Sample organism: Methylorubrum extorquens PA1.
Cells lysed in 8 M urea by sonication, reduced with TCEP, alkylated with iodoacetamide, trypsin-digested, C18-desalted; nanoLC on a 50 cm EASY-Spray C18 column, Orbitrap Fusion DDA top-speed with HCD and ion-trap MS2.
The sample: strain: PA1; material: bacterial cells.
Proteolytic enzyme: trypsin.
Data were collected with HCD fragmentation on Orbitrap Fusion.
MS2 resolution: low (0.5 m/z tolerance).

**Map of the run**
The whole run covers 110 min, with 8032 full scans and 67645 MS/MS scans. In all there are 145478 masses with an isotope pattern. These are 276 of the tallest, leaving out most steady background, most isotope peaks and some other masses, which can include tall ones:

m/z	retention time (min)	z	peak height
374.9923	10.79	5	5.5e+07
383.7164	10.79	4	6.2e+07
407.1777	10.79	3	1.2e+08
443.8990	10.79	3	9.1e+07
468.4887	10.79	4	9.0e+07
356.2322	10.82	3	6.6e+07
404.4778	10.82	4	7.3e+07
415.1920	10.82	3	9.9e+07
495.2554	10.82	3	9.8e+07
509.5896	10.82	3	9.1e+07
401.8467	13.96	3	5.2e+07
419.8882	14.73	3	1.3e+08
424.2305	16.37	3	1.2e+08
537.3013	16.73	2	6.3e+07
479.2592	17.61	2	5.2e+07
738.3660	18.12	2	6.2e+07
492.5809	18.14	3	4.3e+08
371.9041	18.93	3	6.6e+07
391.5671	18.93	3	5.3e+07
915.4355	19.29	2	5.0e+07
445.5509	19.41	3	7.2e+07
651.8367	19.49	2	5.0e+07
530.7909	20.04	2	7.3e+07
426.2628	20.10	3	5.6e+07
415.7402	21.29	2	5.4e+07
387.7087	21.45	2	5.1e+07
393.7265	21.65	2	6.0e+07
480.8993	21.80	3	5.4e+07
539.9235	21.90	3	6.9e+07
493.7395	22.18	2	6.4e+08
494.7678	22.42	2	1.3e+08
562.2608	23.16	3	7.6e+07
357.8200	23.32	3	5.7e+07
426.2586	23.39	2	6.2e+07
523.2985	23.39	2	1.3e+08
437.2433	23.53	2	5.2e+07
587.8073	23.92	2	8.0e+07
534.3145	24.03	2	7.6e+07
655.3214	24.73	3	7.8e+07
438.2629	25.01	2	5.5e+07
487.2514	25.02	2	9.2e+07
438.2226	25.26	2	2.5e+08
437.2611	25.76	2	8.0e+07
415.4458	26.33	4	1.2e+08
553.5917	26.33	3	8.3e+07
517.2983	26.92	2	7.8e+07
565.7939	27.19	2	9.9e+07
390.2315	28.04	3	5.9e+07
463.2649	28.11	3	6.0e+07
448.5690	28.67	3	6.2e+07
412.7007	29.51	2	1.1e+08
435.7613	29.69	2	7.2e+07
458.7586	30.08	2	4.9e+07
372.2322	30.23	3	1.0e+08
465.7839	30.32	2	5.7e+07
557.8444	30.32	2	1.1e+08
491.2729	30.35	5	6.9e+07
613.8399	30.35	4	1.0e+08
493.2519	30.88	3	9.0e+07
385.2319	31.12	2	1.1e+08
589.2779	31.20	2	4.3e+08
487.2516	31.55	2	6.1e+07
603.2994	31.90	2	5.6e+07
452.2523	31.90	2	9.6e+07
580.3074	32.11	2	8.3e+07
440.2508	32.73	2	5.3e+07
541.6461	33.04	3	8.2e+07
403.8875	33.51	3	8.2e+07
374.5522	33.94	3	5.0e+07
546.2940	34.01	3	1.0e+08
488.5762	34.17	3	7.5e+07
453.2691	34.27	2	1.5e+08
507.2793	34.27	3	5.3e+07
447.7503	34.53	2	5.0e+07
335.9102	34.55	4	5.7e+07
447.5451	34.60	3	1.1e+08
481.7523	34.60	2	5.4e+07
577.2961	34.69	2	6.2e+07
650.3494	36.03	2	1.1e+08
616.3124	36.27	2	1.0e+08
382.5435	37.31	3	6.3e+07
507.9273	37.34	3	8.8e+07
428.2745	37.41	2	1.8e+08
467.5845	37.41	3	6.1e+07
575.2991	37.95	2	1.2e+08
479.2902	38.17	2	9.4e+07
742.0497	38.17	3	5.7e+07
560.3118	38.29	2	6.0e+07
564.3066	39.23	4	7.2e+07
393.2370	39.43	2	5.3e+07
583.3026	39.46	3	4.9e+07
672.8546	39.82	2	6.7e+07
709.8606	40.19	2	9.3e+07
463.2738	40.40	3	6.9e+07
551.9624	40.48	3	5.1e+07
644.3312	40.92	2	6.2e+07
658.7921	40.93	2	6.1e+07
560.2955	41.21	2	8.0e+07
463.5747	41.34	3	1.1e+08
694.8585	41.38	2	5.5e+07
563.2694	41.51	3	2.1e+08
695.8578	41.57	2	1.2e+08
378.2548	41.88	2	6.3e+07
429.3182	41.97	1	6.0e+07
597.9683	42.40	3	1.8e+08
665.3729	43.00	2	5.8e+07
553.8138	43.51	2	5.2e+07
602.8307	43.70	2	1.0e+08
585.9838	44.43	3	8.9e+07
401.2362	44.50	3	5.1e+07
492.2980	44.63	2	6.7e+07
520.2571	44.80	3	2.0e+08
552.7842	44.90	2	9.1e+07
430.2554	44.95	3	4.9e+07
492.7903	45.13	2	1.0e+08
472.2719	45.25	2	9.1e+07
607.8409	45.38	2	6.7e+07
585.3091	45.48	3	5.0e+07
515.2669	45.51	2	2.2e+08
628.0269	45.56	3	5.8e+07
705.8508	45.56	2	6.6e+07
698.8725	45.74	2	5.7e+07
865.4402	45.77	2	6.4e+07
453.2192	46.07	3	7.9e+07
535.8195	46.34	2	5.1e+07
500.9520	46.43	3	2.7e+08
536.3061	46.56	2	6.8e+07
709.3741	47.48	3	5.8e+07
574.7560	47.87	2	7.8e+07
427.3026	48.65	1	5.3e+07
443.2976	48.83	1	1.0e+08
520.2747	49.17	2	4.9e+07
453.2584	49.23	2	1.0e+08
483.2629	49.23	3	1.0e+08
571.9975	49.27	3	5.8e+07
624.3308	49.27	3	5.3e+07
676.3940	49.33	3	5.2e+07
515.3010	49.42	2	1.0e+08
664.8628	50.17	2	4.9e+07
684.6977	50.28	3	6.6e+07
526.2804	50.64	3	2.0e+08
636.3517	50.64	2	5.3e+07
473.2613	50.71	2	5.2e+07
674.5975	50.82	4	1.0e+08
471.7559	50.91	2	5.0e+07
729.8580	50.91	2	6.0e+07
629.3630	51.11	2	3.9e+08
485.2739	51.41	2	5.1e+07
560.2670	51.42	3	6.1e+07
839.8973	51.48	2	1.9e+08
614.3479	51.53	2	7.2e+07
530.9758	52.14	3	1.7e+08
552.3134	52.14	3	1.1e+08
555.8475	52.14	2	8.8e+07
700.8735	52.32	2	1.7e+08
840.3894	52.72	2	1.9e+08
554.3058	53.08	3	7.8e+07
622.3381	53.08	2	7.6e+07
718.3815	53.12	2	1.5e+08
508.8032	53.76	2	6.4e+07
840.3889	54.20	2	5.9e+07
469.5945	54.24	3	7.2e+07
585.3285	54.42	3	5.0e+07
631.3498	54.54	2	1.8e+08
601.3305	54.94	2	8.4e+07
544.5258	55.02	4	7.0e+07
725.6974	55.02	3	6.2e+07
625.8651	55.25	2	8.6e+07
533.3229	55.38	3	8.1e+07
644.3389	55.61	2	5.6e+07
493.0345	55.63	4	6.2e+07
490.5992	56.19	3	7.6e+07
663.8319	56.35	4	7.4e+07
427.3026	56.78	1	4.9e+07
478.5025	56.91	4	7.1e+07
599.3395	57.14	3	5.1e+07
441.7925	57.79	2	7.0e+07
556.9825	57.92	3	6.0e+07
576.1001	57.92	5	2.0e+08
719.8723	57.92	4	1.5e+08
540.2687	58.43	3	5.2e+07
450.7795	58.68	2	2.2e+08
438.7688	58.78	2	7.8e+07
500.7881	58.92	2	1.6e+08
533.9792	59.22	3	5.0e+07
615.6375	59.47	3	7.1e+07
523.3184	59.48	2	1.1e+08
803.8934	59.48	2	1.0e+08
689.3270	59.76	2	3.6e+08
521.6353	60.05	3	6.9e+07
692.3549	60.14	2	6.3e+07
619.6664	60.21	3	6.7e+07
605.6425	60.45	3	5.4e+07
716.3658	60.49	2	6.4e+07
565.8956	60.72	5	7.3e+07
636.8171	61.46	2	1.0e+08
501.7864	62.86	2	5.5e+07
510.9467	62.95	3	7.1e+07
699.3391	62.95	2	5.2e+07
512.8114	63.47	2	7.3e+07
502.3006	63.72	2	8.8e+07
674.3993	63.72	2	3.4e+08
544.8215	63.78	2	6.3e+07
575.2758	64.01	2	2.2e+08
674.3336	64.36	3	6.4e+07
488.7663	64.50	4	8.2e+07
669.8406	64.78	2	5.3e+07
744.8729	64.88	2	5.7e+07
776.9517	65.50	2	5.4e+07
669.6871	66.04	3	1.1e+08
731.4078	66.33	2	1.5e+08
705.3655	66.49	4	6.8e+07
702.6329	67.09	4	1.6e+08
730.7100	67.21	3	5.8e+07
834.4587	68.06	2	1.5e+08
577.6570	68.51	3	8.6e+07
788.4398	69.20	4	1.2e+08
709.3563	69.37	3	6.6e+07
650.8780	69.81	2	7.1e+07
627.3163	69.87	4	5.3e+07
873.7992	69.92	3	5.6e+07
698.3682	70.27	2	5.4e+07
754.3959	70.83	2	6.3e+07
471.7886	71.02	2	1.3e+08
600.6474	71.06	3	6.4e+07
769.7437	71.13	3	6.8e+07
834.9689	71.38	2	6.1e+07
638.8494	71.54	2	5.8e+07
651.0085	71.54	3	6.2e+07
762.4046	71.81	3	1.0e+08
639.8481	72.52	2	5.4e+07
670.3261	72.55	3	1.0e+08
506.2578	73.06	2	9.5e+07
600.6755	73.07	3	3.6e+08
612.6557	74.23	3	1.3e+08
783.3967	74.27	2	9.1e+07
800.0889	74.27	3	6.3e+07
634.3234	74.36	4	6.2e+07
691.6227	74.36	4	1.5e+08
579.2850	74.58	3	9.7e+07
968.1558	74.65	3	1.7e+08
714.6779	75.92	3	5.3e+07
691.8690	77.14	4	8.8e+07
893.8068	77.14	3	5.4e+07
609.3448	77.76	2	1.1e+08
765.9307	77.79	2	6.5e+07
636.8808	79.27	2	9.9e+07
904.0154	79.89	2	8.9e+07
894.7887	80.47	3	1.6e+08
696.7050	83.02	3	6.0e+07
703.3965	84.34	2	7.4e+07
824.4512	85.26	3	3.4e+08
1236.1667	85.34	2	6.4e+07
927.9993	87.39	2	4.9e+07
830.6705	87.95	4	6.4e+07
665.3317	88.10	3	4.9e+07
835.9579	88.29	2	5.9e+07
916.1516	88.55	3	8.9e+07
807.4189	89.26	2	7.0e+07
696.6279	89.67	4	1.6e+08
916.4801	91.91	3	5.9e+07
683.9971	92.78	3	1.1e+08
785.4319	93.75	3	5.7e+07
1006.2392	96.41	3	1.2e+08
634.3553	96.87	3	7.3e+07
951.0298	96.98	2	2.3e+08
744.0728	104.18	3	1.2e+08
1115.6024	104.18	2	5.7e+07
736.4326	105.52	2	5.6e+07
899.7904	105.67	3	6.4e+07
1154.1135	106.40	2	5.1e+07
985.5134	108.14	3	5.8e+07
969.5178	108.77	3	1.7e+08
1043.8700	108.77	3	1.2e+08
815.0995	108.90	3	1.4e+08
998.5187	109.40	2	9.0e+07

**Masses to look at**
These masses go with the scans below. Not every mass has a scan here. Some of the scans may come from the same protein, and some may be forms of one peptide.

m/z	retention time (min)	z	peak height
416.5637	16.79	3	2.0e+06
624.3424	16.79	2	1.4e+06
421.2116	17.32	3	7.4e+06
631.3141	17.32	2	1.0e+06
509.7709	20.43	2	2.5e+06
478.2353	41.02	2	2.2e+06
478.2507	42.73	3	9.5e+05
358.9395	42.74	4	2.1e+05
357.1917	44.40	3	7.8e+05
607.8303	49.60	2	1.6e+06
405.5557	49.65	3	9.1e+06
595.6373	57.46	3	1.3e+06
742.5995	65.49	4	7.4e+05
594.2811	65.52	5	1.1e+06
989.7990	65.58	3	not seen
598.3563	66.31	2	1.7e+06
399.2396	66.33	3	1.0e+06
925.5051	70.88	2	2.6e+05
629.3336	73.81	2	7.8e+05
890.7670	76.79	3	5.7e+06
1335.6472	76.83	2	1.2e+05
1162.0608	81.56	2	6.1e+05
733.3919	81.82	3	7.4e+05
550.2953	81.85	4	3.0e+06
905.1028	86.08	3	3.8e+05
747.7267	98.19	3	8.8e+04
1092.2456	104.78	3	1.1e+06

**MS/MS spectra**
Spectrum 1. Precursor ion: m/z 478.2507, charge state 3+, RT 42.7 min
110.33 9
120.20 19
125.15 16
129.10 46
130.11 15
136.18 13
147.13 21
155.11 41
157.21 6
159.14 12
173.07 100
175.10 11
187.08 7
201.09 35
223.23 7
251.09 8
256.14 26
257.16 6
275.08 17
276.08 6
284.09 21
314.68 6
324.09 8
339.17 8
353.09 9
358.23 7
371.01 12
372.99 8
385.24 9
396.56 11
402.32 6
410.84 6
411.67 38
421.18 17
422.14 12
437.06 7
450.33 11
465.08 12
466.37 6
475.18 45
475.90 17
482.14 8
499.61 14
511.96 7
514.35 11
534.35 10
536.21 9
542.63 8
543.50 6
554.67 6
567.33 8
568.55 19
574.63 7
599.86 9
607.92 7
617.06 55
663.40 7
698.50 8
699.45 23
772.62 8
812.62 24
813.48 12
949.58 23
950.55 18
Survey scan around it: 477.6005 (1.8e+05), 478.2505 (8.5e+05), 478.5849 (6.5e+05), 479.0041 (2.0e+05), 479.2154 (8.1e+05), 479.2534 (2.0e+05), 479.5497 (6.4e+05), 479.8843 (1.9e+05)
Proposed peptide: AEPWHLYNFKK (99%)
Labelled peaks: a2 = 173.07 | y9^2 = 617.06 | y1-H2O = 129.10 | y7^2 = 475.18 | y9^3 = 411.67 | b2 = 201.09 | y6 = 812.62 | y5 = 699.45 | y7 = 949.58 | y1 = 147.13 | immonium F = 120.20 | y8^2 = 568.55 | y7 iso1 = 950.55 | immonium Y = 136.18 | immonium W = 159.14 | y6 iso1 = 813.48 | y4 = 536.21

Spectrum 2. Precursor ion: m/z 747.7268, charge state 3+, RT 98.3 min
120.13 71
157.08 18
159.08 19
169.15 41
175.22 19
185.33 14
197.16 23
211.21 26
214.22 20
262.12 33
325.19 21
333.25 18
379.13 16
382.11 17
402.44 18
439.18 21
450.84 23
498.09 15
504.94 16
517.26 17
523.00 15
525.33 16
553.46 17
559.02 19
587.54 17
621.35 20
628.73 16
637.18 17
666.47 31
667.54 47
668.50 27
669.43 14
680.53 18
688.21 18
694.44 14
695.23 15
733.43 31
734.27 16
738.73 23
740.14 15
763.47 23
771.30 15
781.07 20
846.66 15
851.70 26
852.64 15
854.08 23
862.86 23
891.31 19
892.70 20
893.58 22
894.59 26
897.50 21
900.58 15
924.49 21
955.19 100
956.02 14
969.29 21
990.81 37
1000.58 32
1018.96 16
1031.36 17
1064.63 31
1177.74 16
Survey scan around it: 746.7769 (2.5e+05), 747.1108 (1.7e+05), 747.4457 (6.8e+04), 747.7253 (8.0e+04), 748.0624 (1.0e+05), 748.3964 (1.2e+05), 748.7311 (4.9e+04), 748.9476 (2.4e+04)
Proposed peptide: (carb)-AFAPGRLPFPLMHIDTTWK (80%) / other (20%)
Labelled peaks: y16^2 or b17^2 = 955.19 | immonium F = 120.13 | y17^2 = 990.81 | b2 = 262.12 | b9 = 1000.58 | y6 = 763.47 | b15^2 = 854.08 | y7^2 = 450.84 | y10^2 = 621.35 | immonium W = 159.08 | y2 or b3 = 333.25 | y4-H2O = 517.26 | b17^3 or y16^3 = 637.18 | y8 = 1031.36 | y7 = 900.58 | b13^2 = 740.14 | y11^2 = 695.23

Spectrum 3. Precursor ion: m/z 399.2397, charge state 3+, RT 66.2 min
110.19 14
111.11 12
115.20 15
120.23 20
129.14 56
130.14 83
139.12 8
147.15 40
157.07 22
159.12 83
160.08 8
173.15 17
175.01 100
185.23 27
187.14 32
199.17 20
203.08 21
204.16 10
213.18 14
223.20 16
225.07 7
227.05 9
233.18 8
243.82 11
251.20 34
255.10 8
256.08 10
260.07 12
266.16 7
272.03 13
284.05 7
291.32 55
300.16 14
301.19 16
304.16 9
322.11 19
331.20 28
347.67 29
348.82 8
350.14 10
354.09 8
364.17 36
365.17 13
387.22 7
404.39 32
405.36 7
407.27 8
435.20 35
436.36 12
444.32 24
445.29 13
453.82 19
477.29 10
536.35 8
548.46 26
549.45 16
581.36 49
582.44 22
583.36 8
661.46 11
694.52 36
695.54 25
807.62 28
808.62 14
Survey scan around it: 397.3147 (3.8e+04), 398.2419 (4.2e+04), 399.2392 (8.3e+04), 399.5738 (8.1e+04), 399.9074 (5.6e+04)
Proposed peptide: DSSVLLHLALK (99%)
Labelled peaks: a2 = 175.01 | y1-NH3 = 130.14 | y1-H2O = 129.14 | y5^2 = 291.32 | y5 = 581.36 | y1 = 147.15 | y6 = 694.52 | y7^2 = 404.39 | y6^2 = 347.67 | y7 = 807.62 | y3 = 331.20 | y4 = 444.32 | y5 iso1 = 582.44 | b2 = 203.08 | y8^2 = 453.82 | immonium H = 110.19 | y7 iso1 = 808.62 | y2 = 260.07

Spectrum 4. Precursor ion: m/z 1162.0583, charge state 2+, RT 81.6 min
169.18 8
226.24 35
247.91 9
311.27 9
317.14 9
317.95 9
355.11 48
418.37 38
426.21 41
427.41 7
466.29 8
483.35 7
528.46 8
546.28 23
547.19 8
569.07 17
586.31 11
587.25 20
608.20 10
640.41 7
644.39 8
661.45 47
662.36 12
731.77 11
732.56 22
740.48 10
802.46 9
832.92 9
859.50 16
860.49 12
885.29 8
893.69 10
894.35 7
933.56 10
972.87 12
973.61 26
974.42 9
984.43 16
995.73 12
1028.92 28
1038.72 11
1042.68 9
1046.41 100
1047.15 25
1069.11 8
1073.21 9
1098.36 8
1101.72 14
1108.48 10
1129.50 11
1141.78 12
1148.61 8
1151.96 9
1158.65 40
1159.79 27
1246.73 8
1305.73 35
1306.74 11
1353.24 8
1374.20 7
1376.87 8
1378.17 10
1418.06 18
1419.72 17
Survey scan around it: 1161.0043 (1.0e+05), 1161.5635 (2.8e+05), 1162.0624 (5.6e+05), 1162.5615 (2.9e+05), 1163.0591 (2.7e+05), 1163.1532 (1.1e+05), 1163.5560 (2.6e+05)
Proposed peptide: MTPQEAC(cam)SLFGQLQAN(deam)GATGIK (98%)
Labelled peaks: y20^2 = 1046.41 | y7 = 661.45 | y12 = 1158.65 | y4 = 418.37 | y13 = 1305.73 | y12 iso1 = 1159.79 | y10 = 973.61 | y6 = 546.28 | y8 = 732.56 | b5 = 587.25 | y11 = 1101.72 | y7 iso1 = 662.36 | y9 = 860.49 | y13 iso1 = 1306.74 | y18^2 = 933.56 | y3 = 317.14 | y10 iso1 = 974.42 | y6 iso1 = 547.19 | y6-H2O = 528.46 | b10-NH3 = 1148.61 | b6-H2O = 640.41

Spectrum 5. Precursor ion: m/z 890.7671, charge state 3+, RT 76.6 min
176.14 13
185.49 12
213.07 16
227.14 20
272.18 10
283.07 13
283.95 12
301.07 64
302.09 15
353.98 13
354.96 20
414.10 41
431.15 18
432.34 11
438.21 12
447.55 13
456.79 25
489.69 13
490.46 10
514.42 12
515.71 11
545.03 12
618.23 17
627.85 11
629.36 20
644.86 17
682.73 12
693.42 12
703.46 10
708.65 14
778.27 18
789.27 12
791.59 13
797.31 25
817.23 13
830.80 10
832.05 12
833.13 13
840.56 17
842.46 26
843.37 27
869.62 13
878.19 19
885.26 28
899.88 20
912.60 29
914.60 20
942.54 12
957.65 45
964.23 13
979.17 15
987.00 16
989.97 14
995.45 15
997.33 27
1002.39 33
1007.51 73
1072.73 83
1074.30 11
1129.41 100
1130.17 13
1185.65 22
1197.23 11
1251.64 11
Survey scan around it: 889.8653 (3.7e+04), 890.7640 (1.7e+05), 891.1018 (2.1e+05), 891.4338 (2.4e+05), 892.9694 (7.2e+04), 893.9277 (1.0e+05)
Proposed peptide: DGQLIMVDDERFPLEPGETPQQR (99%)
Labelled peaks: y19^2 = 1129.41 | y18^2 = 1072.73 | b3 = 301.07 | y16^2 = 957.65 | b4 = 414.10 | y8 = 912.60 | y14^2 = 842.46 | y8^2 = 456.79 | y7-H2O = 797.31 | y20^2 = 1185.65 | y5 = 629.36 | y15^2 = 899.88 | y13^2 = 778.27 | y3 = 431.15 | b3-H2O = 283.07 | b11-H2O^2 = 627.85 | y11 = 1251.64

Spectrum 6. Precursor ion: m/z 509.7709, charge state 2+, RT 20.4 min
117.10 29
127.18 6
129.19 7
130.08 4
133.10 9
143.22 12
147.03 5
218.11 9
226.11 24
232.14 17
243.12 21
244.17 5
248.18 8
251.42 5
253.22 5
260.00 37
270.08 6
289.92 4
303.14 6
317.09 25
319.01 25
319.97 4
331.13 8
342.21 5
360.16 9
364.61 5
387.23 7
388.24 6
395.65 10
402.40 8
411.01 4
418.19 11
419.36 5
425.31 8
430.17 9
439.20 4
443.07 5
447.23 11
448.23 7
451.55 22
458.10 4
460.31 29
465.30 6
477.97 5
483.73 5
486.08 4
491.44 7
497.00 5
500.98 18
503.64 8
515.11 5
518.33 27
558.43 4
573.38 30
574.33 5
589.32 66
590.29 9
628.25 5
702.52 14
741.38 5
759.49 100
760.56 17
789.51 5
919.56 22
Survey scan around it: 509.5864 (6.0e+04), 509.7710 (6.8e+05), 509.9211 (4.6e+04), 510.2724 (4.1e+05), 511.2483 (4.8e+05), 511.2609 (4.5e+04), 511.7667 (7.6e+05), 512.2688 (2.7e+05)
Proposed peptide: VC(cam)GIAAQATK (99%)
Labelled peaks: y8 = 759.49 | y6 = 589.32 | b2 = 260.00 | y9^2 = 460.31 | y5 = 518.33 | y3 = 319.01 | b3 = 317.09 | y9 = 919.56 | prec-H2O^2 = 500.98 | y8 iso1 = 760.56 | a2 = 232.14 | y7 = 702.52 | y4 = 447.23 | y6 iso1 = 590.29 | b4 = 430.17 | y2 = 248.18 | y8-H2O = 741.38 | y1 = 147.03

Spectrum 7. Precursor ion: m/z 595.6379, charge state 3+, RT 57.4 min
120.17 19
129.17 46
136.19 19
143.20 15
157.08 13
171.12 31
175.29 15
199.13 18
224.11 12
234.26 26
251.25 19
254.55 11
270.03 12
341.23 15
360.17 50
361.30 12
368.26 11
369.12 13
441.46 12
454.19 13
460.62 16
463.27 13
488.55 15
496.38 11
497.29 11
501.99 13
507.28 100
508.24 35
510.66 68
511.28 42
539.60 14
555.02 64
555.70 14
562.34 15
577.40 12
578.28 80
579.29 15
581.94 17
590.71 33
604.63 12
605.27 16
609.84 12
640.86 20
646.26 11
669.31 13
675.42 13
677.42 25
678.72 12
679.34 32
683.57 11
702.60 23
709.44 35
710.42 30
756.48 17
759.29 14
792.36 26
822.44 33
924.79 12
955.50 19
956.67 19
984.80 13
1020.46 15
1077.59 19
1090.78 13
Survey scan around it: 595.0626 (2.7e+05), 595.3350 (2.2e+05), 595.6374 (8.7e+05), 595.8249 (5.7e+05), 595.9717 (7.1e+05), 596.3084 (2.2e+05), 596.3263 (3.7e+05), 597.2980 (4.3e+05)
Proposed peptide: (pyro)-QALDKYKYDVAFGGAR (99%)
Labelled peaks: y5 = 507.28 | y6 = 578.28 | b9^2 = 555.02 | y4 = 360.17 | a5 = 511.28 | y5 iso1 = 508.24 | y8 = 792.36 | y7 = 677.42 | y9 = 955.50 | immonium Y = 136.19 | immonium F = 120.17 | y6 iso1 = 579.29 | y1-H2O = 157.08 | y4 iso1 = 361.30 | b10^2 = 604.63 | b8^2 or y13^3 = 497.29

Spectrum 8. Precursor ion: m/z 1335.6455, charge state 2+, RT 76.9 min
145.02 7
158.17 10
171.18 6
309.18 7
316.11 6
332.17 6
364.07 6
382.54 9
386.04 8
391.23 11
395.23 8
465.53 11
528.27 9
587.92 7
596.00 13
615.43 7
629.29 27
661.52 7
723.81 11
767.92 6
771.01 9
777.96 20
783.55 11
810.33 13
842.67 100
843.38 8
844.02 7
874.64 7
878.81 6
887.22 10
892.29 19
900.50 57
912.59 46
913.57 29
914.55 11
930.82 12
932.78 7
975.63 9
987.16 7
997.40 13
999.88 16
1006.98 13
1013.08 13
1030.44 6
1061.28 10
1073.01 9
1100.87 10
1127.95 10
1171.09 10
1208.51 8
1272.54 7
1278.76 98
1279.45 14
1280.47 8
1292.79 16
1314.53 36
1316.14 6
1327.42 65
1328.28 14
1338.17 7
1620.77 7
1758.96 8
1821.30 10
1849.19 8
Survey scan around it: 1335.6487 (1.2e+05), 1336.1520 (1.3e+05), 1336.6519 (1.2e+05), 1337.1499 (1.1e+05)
The same neutral mass as scan 5, in a different charge state and at about the same time. The peaks in common include scan 5's y5, y8, y13^2 and y14^2.
Proposed peptide: DGQLIMVDDERFPLEPGETPQQR (90%)
Labelled peaks: y14^2 = 842.67 | y8 = 912.59 | y8 iso1 = 913.57 | y5 = 629.29 | y13^2 = 777.96 | y17^2 = 1006.98 | y1-NH3 = 158.17 | y4 = 528.27 | a4 = 386.04 | b15 = 1758.96 | a2 = 145.02 | b11 = 1272.54

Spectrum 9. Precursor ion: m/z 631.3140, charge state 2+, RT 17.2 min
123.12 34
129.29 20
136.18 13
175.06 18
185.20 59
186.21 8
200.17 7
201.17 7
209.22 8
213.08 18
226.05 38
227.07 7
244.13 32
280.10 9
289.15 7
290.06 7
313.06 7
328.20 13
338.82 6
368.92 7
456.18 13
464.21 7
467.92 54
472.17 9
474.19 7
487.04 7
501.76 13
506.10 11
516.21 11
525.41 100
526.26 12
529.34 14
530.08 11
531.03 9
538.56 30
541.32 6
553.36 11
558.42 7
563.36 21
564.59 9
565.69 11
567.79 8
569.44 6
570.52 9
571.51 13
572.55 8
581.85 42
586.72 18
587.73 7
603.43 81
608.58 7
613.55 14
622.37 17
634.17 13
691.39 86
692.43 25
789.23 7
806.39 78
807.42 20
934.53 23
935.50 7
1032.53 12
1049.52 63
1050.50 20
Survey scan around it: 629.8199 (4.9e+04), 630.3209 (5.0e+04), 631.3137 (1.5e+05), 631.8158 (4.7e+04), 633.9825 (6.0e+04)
Proposed peptide: VIDKDGAGAMER (99%)
Labelled peaks: y10^2 = 525.41 | y7 = 691.39 | y8 = 806.39 | y10 = 1049.52 | a2 = 185.20 | y9^2 = 467.92 | y11^2 = 581.85 | y7 iso1 = 692.43 | y9 = 934.53 | y5 = 563.36 | y8 iso1 = 807.42 | y10 iso1 = 1050.50 | y1 = 175.06 | b2 = 213.08 | prec-H2O^2 = 622.37 | b3 = 328.20 | b4 = 456.18 | y10-NH3 = 1032.53 | b5-H2O = 553.36 | y9 iso1 = 935.50

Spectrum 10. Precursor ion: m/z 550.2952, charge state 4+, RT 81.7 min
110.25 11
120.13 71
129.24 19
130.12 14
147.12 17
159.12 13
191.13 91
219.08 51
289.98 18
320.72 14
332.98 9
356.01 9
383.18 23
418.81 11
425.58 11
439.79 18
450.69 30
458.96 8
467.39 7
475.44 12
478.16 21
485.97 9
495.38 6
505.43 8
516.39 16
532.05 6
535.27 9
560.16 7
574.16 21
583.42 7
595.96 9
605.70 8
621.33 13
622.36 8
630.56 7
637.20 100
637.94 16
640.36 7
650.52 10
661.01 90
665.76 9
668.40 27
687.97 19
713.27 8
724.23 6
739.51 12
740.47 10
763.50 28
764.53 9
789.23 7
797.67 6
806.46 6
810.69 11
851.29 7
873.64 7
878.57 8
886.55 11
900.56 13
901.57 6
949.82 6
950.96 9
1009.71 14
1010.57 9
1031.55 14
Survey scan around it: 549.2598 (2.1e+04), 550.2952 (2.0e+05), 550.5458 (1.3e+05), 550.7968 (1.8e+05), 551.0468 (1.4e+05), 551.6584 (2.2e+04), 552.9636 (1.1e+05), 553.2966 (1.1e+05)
Proposed peptide: AFAPGRLPFPLMHIDTTWK (99%)
Labelled peaks: y16^3 = 637.20 | a2 = 191.13 | y17^3 = 661.01 | immonium F = 120.13 | b2 = 219.08 | y7^2 = 450.69 | y6 = 763.50 | b3 = 289.98 | y1 = 147.12 | y8^2 = 516.39 | y8 = 1031.55 | y7 = 900.56 | immonium W = 159.12 | y10^2 = 621.33 | y4 = 535.27 | y6 iso1 = 764.53 | y2 = 332.98 | b7 = 713.27 | b6-NH3 = 583.42 | y7 iso1 = 901.57

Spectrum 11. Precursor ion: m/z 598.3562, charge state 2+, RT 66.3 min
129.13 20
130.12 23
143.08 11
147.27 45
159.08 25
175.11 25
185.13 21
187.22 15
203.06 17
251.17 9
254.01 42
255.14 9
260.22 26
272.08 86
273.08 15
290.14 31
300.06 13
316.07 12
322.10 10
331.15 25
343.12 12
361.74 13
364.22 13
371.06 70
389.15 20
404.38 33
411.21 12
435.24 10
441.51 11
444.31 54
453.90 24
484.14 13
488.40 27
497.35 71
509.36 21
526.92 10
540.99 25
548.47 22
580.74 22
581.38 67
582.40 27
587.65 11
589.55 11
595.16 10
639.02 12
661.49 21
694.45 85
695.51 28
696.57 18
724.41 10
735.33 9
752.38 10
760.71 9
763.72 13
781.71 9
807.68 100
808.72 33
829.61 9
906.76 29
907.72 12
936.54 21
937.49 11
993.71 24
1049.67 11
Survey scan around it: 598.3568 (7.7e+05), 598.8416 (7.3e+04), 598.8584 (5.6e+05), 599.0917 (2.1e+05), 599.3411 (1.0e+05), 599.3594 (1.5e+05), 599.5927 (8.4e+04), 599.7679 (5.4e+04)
Same neutral mass as scan 3, at another charge and at about the same time. The peaks in common include scan 3's y2, y3, y4, y5, y6, y7, y7^2 and y8^2.
Proposed peptide: DSSVLLHLALK (99%)
Labelled peaks: y7 = 807.68 | b3-H2O = 272.08 | y6 = 694.45 | y9^2 = 497.35 | y5 = 581.38 | y4 = 444.31 | y1 = 147.27 | y7 iso1 = 808.72 | y7^2 = 404.38 | b3 = 290.14 | y8 = 906.76 | y6 iso1 = 695.51 | y5 iso1 = 582.40 | y2 = 260.22 | y10^2 = 540.99 | y3 = 331.15 | a2 = 175.11 | y9 = 993.71 | y8^2 = 453.90 | y1-NH3 = 130.12 | b9 = 936.54 | b2-H2O = 185.13 | y1-H2O = 129.13 | b4 = 389.15 | b2 = 203.06 | y8 iso1 = 907.72 | b10 = 1049.67 | b9 iso1 = 937.49 | prec-H2O^2 = 589.55 | b7 = 752.38 | a7 = 724.41

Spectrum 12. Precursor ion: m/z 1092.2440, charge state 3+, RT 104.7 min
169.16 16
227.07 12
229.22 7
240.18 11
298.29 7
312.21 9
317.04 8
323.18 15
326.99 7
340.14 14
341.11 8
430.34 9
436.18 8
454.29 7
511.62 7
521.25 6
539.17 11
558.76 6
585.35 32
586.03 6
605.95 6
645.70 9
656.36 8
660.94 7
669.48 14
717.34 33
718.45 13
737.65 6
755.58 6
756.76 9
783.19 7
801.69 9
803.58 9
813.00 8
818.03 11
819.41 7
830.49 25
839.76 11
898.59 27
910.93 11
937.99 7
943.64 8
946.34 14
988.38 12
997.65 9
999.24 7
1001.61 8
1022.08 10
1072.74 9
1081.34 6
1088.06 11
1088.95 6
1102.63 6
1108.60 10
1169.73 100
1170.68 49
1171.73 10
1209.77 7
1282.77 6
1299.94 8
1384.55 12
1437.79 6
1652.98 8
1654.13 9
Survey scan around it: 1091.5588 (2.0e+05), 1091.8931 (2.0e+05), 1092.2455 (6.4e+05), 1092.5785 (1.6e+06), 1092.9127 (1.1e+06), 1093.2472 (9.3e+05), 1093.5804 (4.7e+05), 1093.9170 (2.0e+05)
Proposed peptide: FRTLGC(cam)YPLTGAVESPAATLPEIIGETLAAR (99%)
Labelled peaks: y11 = 1169.73 | y11 iso1 = 1170.68 | y7 = 717.34 | y11^2 = 585.35 | b7 = 898.59 | y8 = 830.49 | b12^2 = 669.48 | b18^2 = 946.34 | y7 iso1 = 718.45 | b17^2 or y18-H2O^2 = 910.93 | b15-H2O^2 = 818.03 | b9 = 1108.60 | b15 iso1 = 1654.13 | y10 = 1072.74 | y4 = 430.34 | y9 = 943.64 | b15 = 1652.98 | b10 = 1209.77 | y2-NH3 = 229.22 | y14-NH3 = 1437.79 | y12 = 1282.77

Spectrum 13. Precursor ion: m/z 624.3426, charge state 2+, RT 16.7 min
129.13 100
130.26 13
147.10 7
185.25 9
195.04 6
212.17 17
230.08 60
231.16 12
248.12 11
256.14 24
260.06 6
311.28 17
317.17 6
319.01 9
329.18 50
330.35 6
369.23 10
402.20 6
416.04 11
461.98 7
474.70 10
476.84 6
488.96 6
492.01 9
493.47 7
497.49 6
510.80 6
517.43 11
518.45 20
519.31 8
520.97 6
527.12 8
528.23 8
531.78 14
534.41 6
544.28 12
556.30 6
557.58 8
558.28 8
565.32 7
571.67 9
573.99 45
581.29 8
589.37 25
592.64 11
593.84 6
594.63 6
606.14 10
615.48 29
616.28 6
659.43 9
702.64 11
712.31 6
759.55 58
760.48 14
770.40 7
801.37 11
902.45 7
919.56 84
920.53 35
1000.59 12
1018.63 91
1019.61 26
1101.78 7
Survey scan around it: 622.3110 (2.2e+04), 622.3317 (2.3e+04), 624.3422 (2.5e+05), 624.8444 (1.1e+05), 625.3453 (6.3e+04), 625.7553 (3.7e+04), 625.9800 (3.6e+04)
Relative to scan 6, the neutral mass is about 229.14 Da heavier. Recurring here: scan 6's y1, y2, y5, y6, y8 and y9. Shifted by that mass: that scan's b4 to 659.43 (b6 here).
Proposed peptide: TKVC(cam)GIAAQATK (99%)
Labelled peaks: y1-H2O = 129.13 | y10 = 1018.63 | y9 = 919.56 | b2 = 230.08 | y8 = 759.55 | b3 = 329.18 | y11^2 = 573.99 | y9 iso1 = 920.53 | prec-H2O^2 = 615.48 | y10 iso1 = 1019.61 | y6 = 589.37 | y5 = 518.45 | b3-H2O = 311.28 | b2-H2O = 212.17 | y8 iso1 = 760.48 | b10 = 1000.59 | y2 = 248.12 | b8 = 801.37 | b6 = 659.43 | y5 iso1 = 519.31 | b11 = 1101.78 | y1 = 147.10 | y9-NH3 = 902.45

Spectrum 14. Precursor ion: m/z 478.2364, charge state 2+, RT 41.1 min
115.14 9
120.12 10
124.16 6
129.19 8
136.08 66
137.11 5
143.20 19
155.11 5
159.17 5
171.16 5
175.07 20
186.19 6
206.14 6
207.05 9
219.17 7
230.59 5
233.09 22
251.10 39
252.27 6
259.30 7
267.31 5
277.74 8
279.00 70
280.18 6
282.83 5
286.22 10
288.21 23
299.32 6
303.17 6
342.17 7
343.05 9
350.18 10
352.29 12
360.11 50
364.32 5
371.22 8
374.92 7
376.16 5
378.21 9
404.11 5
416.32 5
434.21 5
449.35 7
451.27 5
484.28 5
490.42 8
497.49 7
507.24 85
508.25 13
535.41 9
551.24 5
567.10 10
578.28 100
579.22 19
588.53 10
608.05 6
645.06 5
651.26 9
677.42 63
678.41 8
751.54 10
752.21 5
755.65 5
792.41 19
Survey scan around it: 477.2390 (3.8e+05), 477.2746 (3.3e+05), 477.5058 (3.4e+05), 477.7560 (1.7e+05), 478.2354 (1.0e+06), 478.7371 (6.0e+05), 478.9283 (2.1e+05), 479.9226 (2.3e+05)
Relative to scan 7, the neutral mass is about 829.43 Da lighter. Shared peaks include scan 7's y4, y5, y6, y7 and y8.
Proposed peptide: YDVAFGGAR (99%)
Labelled peaks: y6 = 578.28 | y5 = 507.24 | b2 = 279.00 | y7 = 677.42 | y4 = 360.11 | a2 = 251.10 | y1 = 175.07 | y6 iso1 = 579.22 | y8 = 792.41 | y5 iso1 = 508.25 | y3-NH3 = 286.22 | a3 = 350.18 | immonium F = 120.12 | b3 = 378.21 | y7 iso1 = 678.41 | b4 = 449.35 | y3 = 303.17

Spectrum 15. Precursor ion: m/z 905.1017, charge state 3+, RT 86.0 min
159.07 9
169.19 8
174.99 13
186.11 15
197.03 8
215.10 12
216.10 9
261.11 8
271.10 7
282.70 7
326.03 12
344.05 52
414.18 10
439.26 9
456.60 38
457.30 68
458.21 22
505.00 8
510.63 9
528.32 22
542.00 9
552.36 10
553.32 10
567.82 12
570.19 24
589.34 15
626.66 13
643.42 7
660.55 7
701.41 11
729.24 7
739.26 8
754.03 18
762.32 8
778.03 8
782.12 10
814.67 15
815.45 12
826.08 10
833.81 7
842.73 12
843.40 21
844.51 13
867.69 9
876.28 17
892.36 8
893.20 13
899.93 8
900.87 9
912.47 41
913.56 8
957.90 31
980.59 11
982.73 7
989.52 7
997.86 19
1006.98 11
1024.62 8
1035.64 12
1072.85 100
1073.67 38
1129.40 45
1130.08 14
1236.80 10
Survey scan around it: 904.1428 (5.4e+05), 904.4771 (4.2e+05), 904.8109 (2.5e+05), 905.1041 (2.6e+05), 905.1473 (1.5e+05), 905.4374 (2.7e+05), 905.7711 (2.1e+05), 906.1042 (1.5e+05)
Against scan 5, the neutral mass is about 43.00 Da heavier. Shared peaks include scan 5's y8, y8^2, y13^2, y14^2, y15^2, y16^2, y18^2 and y19^2. Moved by the same mass: scan 5's b3 to 344.05, b4 to 457.30.
Proposed peptide: (carb)-DGQLIMVDDERFPLEPGETPQQR (80%) / other (20%)
Labelled peaks: y18^2 = 1072.85 | b4 = 457.30 | b3 = 344.05 | y19^2 = 1129.40 | y8 = 912.47 | y8^2 = 456.60 | y16^2 = 957.90 | b5 = 570.19 | b4 iso1 = 458.21 | y4 = 528.32 | y11^2 = 626.66 | y1 = 174.99 | y14^2 = 842.73 | b3-H2O = 326.03 | y17^2 = 1006.98 | b6 = 701.41 | b5-H2O = 552.36 | y3-NH3 = 414.18 | b4-H2O = 439.26 | b1 = 159.07 | y15^2 = 899.93 | y13^2 = 778.03 | y8 iso1 = 913.56

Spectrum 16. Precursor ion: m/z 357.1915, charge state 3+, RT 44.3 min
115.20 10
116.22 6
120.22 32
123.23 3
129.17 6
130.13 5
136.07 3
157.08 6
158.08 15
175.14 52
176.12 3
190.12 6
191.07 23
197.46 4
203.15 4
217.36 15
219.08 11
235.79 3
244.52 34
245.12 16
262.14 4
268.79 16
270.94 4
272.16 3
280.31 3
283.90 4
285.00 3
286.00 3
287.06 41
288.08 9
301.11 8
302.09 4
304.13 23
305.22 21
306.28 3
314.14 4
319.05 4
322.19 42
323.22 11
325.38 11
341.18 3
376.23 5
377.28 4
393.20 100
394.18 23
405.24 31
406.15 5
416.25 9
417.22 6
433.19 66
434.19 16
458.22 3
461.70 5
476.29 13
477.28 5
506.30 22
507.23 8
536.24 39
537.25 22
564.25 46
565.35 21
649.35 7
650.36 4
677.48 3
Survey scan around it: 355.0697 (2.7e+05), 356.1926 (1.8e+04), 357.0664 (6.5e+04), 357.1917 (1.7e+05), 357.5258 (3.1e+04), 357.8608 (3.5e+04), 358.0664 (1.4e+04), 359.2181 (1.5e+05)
Proposed peptide: FREMIAFR (99%)
Labelled peaks: y3 = 393.20 | b3 = 433.19 | y1 = 175.14 | b4 = 564.25 | y2 = 322.19 | immonium F = 120.22 | a3 = 405.24 | b2 = 304.13 | y3 iso1 = 394.18 | y4 = 506.30 | b4 iso1 = 565.35 | b3 iso1 = 434.19 | b3^2 = 217.36 | y1-NH3 = 158.08 | b3-NH3 = 416.25 | y4 iso1 = 507.23 | y1-H2O = 157.08 | y3-NH3 = 376.23 | y7^2 = 461.70 | b5 = 677.48

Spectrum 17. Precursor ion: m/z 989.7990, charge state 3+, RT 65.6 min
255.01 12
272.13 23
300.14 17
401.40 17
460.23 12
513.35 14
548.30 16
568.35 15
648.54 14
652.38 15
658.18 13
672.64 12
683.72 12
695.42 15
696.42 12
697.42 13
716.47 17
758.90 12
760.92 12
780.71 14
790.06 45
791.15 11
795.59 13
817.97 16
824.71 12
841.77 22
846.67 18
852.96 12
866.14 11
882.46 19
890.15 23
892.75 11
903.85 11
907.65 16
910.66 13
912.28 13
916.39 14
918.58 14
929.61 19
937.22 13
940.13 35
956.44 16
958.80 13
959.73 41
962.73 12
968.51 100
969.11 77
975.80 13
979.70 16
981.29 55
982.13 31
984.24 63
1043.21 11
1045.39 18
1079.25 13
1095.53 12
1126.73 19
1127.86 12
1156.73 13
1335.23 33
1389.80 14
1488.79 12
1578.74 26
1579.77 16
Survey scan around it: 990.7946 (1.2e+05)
Proposed peptide: WITANKEWC(cam)SIPDSFSEGFKADHNK (90%)
Labelled peaks: y14^2 = 790.06 | y14 = 1578.74 | a2 = 272.13 | y16^2 or y23^3 = 890.15 | y15^2 = 846.67 | y9 = 1045.39 | b2 = 300.14 | b3 = 401.40 | y14 iso1 = 1579.77 | b5-H2O = 568.35 | b11^2 or y6-NH3 = 695.42 | b11 = 1389.80 | y8 = 916.39 | y4 = 513.35 | b15^2 = 918.58 | b6-NH3 = 697.42 | b20^3 = 795.59 | y12^2 = 683.72

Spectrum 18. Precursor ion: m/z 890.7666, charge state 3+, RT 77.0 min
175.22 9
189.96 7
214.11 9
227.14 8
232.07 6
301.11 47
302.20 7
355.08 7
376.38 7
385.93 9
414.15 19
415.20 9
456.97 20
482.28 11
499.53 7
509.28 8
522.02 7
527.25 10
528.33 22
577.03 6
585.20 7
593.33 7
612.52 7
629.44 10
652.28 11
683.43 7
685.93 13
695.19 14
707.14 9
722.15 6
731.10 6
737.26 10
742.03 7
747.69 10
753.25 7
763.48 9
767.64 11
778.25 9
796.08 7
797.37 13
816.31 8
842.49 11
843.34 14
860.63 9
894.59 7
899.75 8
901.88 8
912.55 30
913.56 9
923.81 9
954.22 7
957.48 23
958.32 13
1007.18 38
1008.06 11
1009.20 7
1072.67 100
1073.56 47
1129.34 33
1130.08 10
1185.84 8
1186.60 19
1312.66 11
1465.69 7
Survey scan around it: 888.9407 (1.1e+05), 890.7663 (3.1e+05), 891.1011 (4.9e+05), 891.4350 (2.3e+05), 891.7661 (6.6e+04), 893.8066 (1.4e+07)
The same precursor as scan 5 and at about the same time. Shared peaks include scan 5's y8, y8^2, y13^2, y14^2, y15^2, y18^2, y19^2 and y20^2.
Proposed peptide: DGQLIMVDDERFPLEPGETPQQR (99%)
Labelled peaks: y18^2 = 1072.67 | b3 = 301.11 | y17^2 = 1007.18 | y19^2 = 1129.34 | y8 = 912.55 | y4 = 528.33 | y8^2 = 456.97 | b4 = 414.15 | y7-H2O = 797.37 | y14^2 = 842.49 | b5 = 527.25 | y5 = 629.44 | y13^2 = 778.25 | y8 iso1 = 913.56 | y1 = 175.22 | y20^2 = 1185.84 | y15^2 = 899.75 | b5-H2O = 509.28 | y19^3 = 753.25

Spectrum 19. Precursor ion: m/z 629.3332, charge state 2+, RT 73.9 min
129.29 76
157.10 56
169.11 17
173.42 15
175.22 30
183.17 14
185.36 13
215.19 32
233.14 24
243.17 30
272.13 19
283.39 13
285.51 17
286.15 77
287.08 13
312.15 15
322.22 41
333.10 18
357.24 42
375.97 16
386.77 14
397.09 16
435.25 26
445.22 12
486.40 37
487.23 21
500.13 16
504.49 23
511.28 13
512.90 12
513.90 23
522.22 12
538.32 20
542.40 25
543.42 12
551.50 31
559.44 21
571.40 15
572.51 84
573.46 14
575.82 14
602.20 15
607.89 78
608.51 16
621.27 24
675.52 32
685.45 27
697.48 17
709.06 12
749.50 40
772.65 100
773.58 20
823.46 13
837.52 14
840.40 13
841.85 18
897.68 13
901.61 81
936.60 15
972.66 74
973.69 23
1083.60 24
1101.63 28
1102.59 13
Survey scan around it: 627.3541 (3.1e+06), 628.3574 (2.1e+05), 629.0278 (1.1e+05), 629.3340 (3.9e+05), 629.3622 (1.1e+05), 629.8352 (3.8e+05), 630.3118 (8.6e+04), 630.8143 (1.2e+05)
Proposed peptide: (carb)-LEAESIHIFR (90%)
Labelled peaks: y6 = 772.65 | y4 = 572.51 | y7 = 901.61 | b2 = 286.15 | a1 = 129.29 | y8 = 972.66 | b1 = 157.10 | b3 = 357.24 | y2 = 322.22 | b4 = 486.40 | y9^2 = 551.50 | y1 = 175.22 | y9 = 1101.63 | y5 = 685.45 | y3 = 435.25 | b9 = 1083.60 | y8 iso1 = 973.69 | y6 iso1 = 773.58 | b8 = 936.60 | y4 iso1 = 573.46 | y6^2 = 386.77 | b7 = 823.46 | y9 iso1 = 1102.59

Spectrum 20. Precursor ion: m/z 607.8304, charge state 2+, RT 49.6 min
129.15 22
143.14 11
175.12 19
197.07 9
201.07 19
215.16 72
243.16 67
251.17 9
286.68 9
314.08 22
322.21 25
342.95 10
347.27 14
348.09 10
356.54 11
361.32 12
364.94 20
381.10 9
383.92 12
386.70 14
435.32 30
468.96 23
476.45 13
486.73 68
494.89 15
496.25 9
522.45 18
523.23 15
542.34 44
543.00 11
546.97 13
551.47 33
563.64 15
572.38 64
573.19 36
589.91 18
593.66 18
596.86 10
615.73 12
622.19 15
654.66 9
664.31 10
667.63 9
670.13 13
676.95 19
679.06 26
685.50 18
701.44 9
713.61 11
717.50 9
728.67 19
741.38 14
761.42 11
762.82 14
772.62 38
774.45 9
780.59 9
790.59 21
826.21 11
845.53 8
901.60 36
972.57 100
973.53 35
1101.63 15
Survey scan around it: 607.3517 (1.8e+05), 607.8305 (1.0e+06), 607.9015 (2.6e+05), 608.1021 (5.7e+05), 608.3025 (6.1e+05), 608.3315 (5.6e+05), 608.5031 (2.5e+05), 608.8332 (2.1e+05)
Relative to scan 19, the neutral mass is about 43.01 Da lighter. Recurring here: that scan's y3, y4, y5, y6, y7, y8, y9 and y9^2. Shifted by that mass: scan 19's b2 to 243.16, b3 to 314.08.
Proposed peptide: LEAESIHIFR (99%)
Labelled peaks: y8 = 972.57 | a2 = 215.16 | y8^2 = 486.73 | b2 = 243.16 | y4 = 572.38 | y9-H2O^2 = 542.34 | y6 = 772.62 | y7 = 901.60 | y8 iso1 = 973.53 | y9^2 = 551.47 | y3 = 435.32 | y2 = 322.21 | b3 = 314.08 | y1 = 175.12 | y5 = 685.50 | y9 = 1101.63

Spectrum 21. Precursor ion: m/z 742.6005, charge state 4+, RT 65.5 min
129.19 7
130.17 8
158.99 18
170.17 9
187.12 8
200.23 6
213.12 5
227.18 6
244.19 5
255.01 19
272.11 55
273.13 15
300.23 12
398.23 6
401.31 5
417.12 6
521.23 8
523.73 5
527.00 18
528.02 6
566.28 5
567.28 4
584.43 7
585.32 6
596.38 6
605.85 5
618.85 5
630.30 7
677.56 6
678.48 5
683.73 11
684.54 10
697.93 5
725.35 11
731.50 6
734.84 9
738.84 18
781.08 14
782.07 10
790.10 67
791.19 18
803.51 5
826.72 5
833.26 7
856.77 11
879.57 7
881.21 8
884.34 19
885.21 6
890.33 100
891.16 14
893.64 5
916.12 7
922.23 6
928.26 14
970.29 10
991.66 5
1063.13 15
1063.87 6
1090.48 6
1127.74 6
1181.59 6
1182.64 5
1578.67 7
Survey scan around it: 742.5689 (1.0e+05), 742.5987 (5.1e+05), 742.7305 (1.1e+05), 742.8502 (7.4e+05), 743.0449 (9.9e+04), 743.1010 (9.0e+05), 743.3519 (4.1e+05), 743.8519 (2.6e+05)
The same neutral mass as scan 17, in a different charge state and at about the same time. Recurring here: that scan's b2, b3, y12^2, y14 and y14^2.
Proposed peptide: WITANKEWC(cam)SIPDSFSEGFKADHNK (99%)
Labelled peaks: y16^2 or y23^3 = 890.33 | y14^2 = 790.10 | a2 = 272.11 | y23-H2O^3 = 884.34 | immonium W = 158.99 | y14^3 = 527.00 | y18^2 = 1063.13 | y14-H2O^2 = 781.08 | y24^3 = 928.26 | b2 = 300.23 | y12^2 = 683.73 | y22^3 = 856.77 | y17^2 = 970.29 | b12-H2O^2 = 734.84 | y1-NH3 = 130.17 | y1-H2O = 129.19 | y14 = 1578.67 | y5 = 584.43 | y19^2 = 1127.74 | y3 = 398.23 | y5-H2O = 566.28 | y2-NH3 = 244.19 | b3 = 401.31

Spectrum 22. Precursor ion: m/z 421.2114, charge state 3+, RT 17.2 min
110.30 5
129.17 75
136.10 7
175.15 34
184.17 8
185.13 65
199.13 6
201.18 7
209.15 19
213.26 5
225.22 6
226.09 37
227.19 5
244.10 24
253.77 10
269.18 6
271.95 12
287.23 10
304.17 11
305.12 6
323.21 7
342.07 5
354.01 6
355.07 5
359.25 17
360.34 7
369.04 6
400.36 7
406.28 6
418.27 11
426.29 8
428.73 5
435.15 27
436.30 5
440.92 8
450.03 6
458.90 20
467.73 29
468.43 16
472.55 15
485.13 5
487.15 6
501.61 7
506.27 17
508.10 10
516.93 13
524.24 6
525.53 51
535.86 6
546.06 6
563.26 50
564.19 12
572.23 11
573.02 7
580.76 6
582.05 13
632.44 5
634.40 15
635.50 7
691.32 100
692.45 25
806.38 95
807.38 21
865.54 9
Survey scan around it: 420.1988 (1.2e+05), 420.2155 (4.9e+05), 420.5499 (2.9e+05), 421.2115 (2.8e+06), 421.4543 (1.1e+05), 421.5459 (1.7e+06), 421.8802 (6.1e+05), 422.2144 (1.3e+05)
The same neutral mass as scan 9, in a different charge state and at about the same time. The peaks in common include scan 9's b2, y1, y5, y7, y8, y9^2, y10^2 and y11^2.
Proposed peptide: VIDKDGAGAMER (99%)
Labelled peaks: y7 = 691.32 | y8 = 806.38 | a2 = 185.13 | y10^2 = 525.53 | y5 = 563.26 | y1 = 175.15 | y9^2 = 467.73 | y3 = 435.15 | y7 iso1 = 692.45 | y8 iso1 = 807.38 | y9-H2O^2 = 458.90 | y4 = 506.27 | y6 = 634.40 | y11^2 = 582.05 | y5 iso1 = 564.19 | y2 = 304.17 | y3-NH3 = 418.27 | y4^2 = 253.77 | y2-NH3 = 287.23 | y6 iso1 = 635.50 | y3 iso1 = 436.30 | b2 = 213.26

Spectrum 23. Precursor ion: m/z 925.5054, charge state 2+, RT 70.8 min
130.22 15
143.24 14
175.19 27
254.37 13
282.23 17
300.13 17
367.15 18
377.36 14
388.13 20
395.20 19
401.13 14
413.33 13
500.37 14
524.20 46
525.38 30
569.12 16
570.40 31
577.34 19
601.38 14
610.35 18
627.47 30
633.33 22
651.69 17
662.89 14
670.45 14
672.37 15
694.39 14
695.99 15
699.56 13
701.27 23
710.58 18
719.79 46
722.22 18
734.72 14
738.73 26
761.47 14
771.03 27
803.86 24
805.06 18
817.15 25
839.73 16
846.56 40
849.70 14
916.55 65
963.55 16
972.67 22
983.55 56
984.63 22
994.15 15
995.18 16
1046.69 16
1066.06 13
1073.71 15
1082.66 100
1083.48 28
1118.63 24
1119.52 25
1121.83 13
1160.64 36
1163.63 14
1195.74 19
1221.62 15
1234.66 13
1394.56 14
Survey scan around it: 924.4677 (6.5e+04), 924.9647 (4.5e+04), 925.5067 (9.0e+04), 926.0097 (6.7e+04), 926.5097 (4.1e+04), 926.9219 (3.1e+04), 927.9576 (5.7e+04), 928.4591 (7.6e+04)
Proposed peptide: ELGLELIVHTNQDGLAK (99%)
Labelled peaks: y10 = 1082.66 | prec-H2O^2 = 916.55 | y9 = 983.55 | b5-H2O = 524.20 | y13^2 = 719.79 | y8 = 846.56 | a6 = 627.47 | y10 iso1 = 1083.48 | b15^2 = 817.15 | y9 iso1 = 984.63 | y11 = 1195.74 | b3 = 300.13 | b3-H2O = 282.23 | y1-NH3 = 130.22 | b4 = 413.33

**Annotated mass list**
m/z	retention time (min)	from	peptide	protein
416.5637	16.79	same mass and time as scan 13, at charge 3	TKVC(cam)GIAAQATK	Uncharacterized protein (A0A1S1NKF1)
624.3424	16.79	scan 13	TKVC(cam)GIAAQATK	Uncharacterized protein (A0A1S1NKF1)
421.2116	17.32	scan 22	VIDKDGAGAMER	cysD
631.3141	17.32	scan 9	VIDKDGAGAMER	cysD
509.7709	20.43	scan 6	VC(cam)GIAAQATK	Uncharacterized protein (A0A1S1NKF1)
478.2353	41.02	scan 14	YDVAFGGAR	cysD
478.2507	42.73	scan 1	AEPWHLYNFKK	cysD
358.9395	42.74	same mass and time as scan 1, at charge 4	AEPWHLYNFKK	cysD
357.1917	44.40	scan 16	FREMIAFR	cysD
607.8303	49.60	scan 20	LEAESIHIFR	cysD
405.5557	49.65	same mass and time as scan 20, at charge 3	LEAESIHIFR	cysD
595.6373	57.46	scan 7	(pyro)-QALDKYKYDVAFGGAR	cysD
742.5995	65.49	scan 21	WITANKEWC(cam)SIPDSFSEGFKADHNK	Uncharacterized protein (A0A1S1NKF1)
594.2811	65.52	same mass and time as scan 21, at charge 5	WITANKEWC(cam)SIPDSFSEGFKADHNK	Uncharacterized protein (A0A1S1NKF1)
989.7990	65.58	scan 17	WITANKEWC(cam)SIPDSFSEGFKADHNK	Uncharacterized protein (A0A1S1NKF1)
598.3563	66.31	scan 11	DSSVLLHLALK	cysD
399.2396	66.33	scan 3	DSSVLLHLALK	cysD
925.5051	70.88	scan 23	ELGLELIVHTNQDGLAK	cysD
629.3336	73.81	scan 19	(carb)-LEAESIHIFR	cysD
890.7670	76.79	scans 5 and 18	DGQLIMVDDERFPLEPGETPQQR	cysD
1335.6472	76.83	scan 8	DGQLIMVDDERFPLEPGETPQQR	cysD
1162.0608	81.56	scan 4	MTPQEAC(cam)SLFGQLQAN(deam)GATGIK	Uncharacterized protein (A0A1S1NKF1)
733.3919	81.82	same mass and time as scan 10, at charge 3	AFAPGRLPFPLMHIDTTWK	cysD
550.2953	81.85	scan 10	AFAPGRLPFPLMHIDTTWK	cysD
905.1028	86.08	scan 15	(carb)-DGQLIMVDDERFPLEPGETPQQR (uncertain)	cysD, if the peptide is right
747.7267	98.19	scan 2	(carb)-AFAPGRLPFPLMHIDTTWK (uncertain)	cysD, if the peptide is right
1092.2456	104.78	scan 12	FRTLGC(cam)YPLTGAVESPAATLPEIIGETLAAR	cysD

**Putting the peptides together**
- Scans 1, 3, 5, 7, 8, 9, 10, 11, 12, 14, 16, 18, 19, 20, 22 and 23: 11 peptides of Sulfate adenylyltransferase subunit 2 (cysD, A9W4X2, Methylorubrum extorquens). These scans cover residues 19-28, 46-83, 89-105, 128-143, 172-182, 227-249, 253-283 and 291-302 of its 309 residues. Scans 2 and 15 may belong here too.
- Scans 4, 6, 13, 17 and 21: 4 peptides of Uncharacterized protein (BK022_27555, A0A1S1NKF1, Methylorubrum extorquens). These scans cover residues 102-148 and 154-165 of its 200 residues.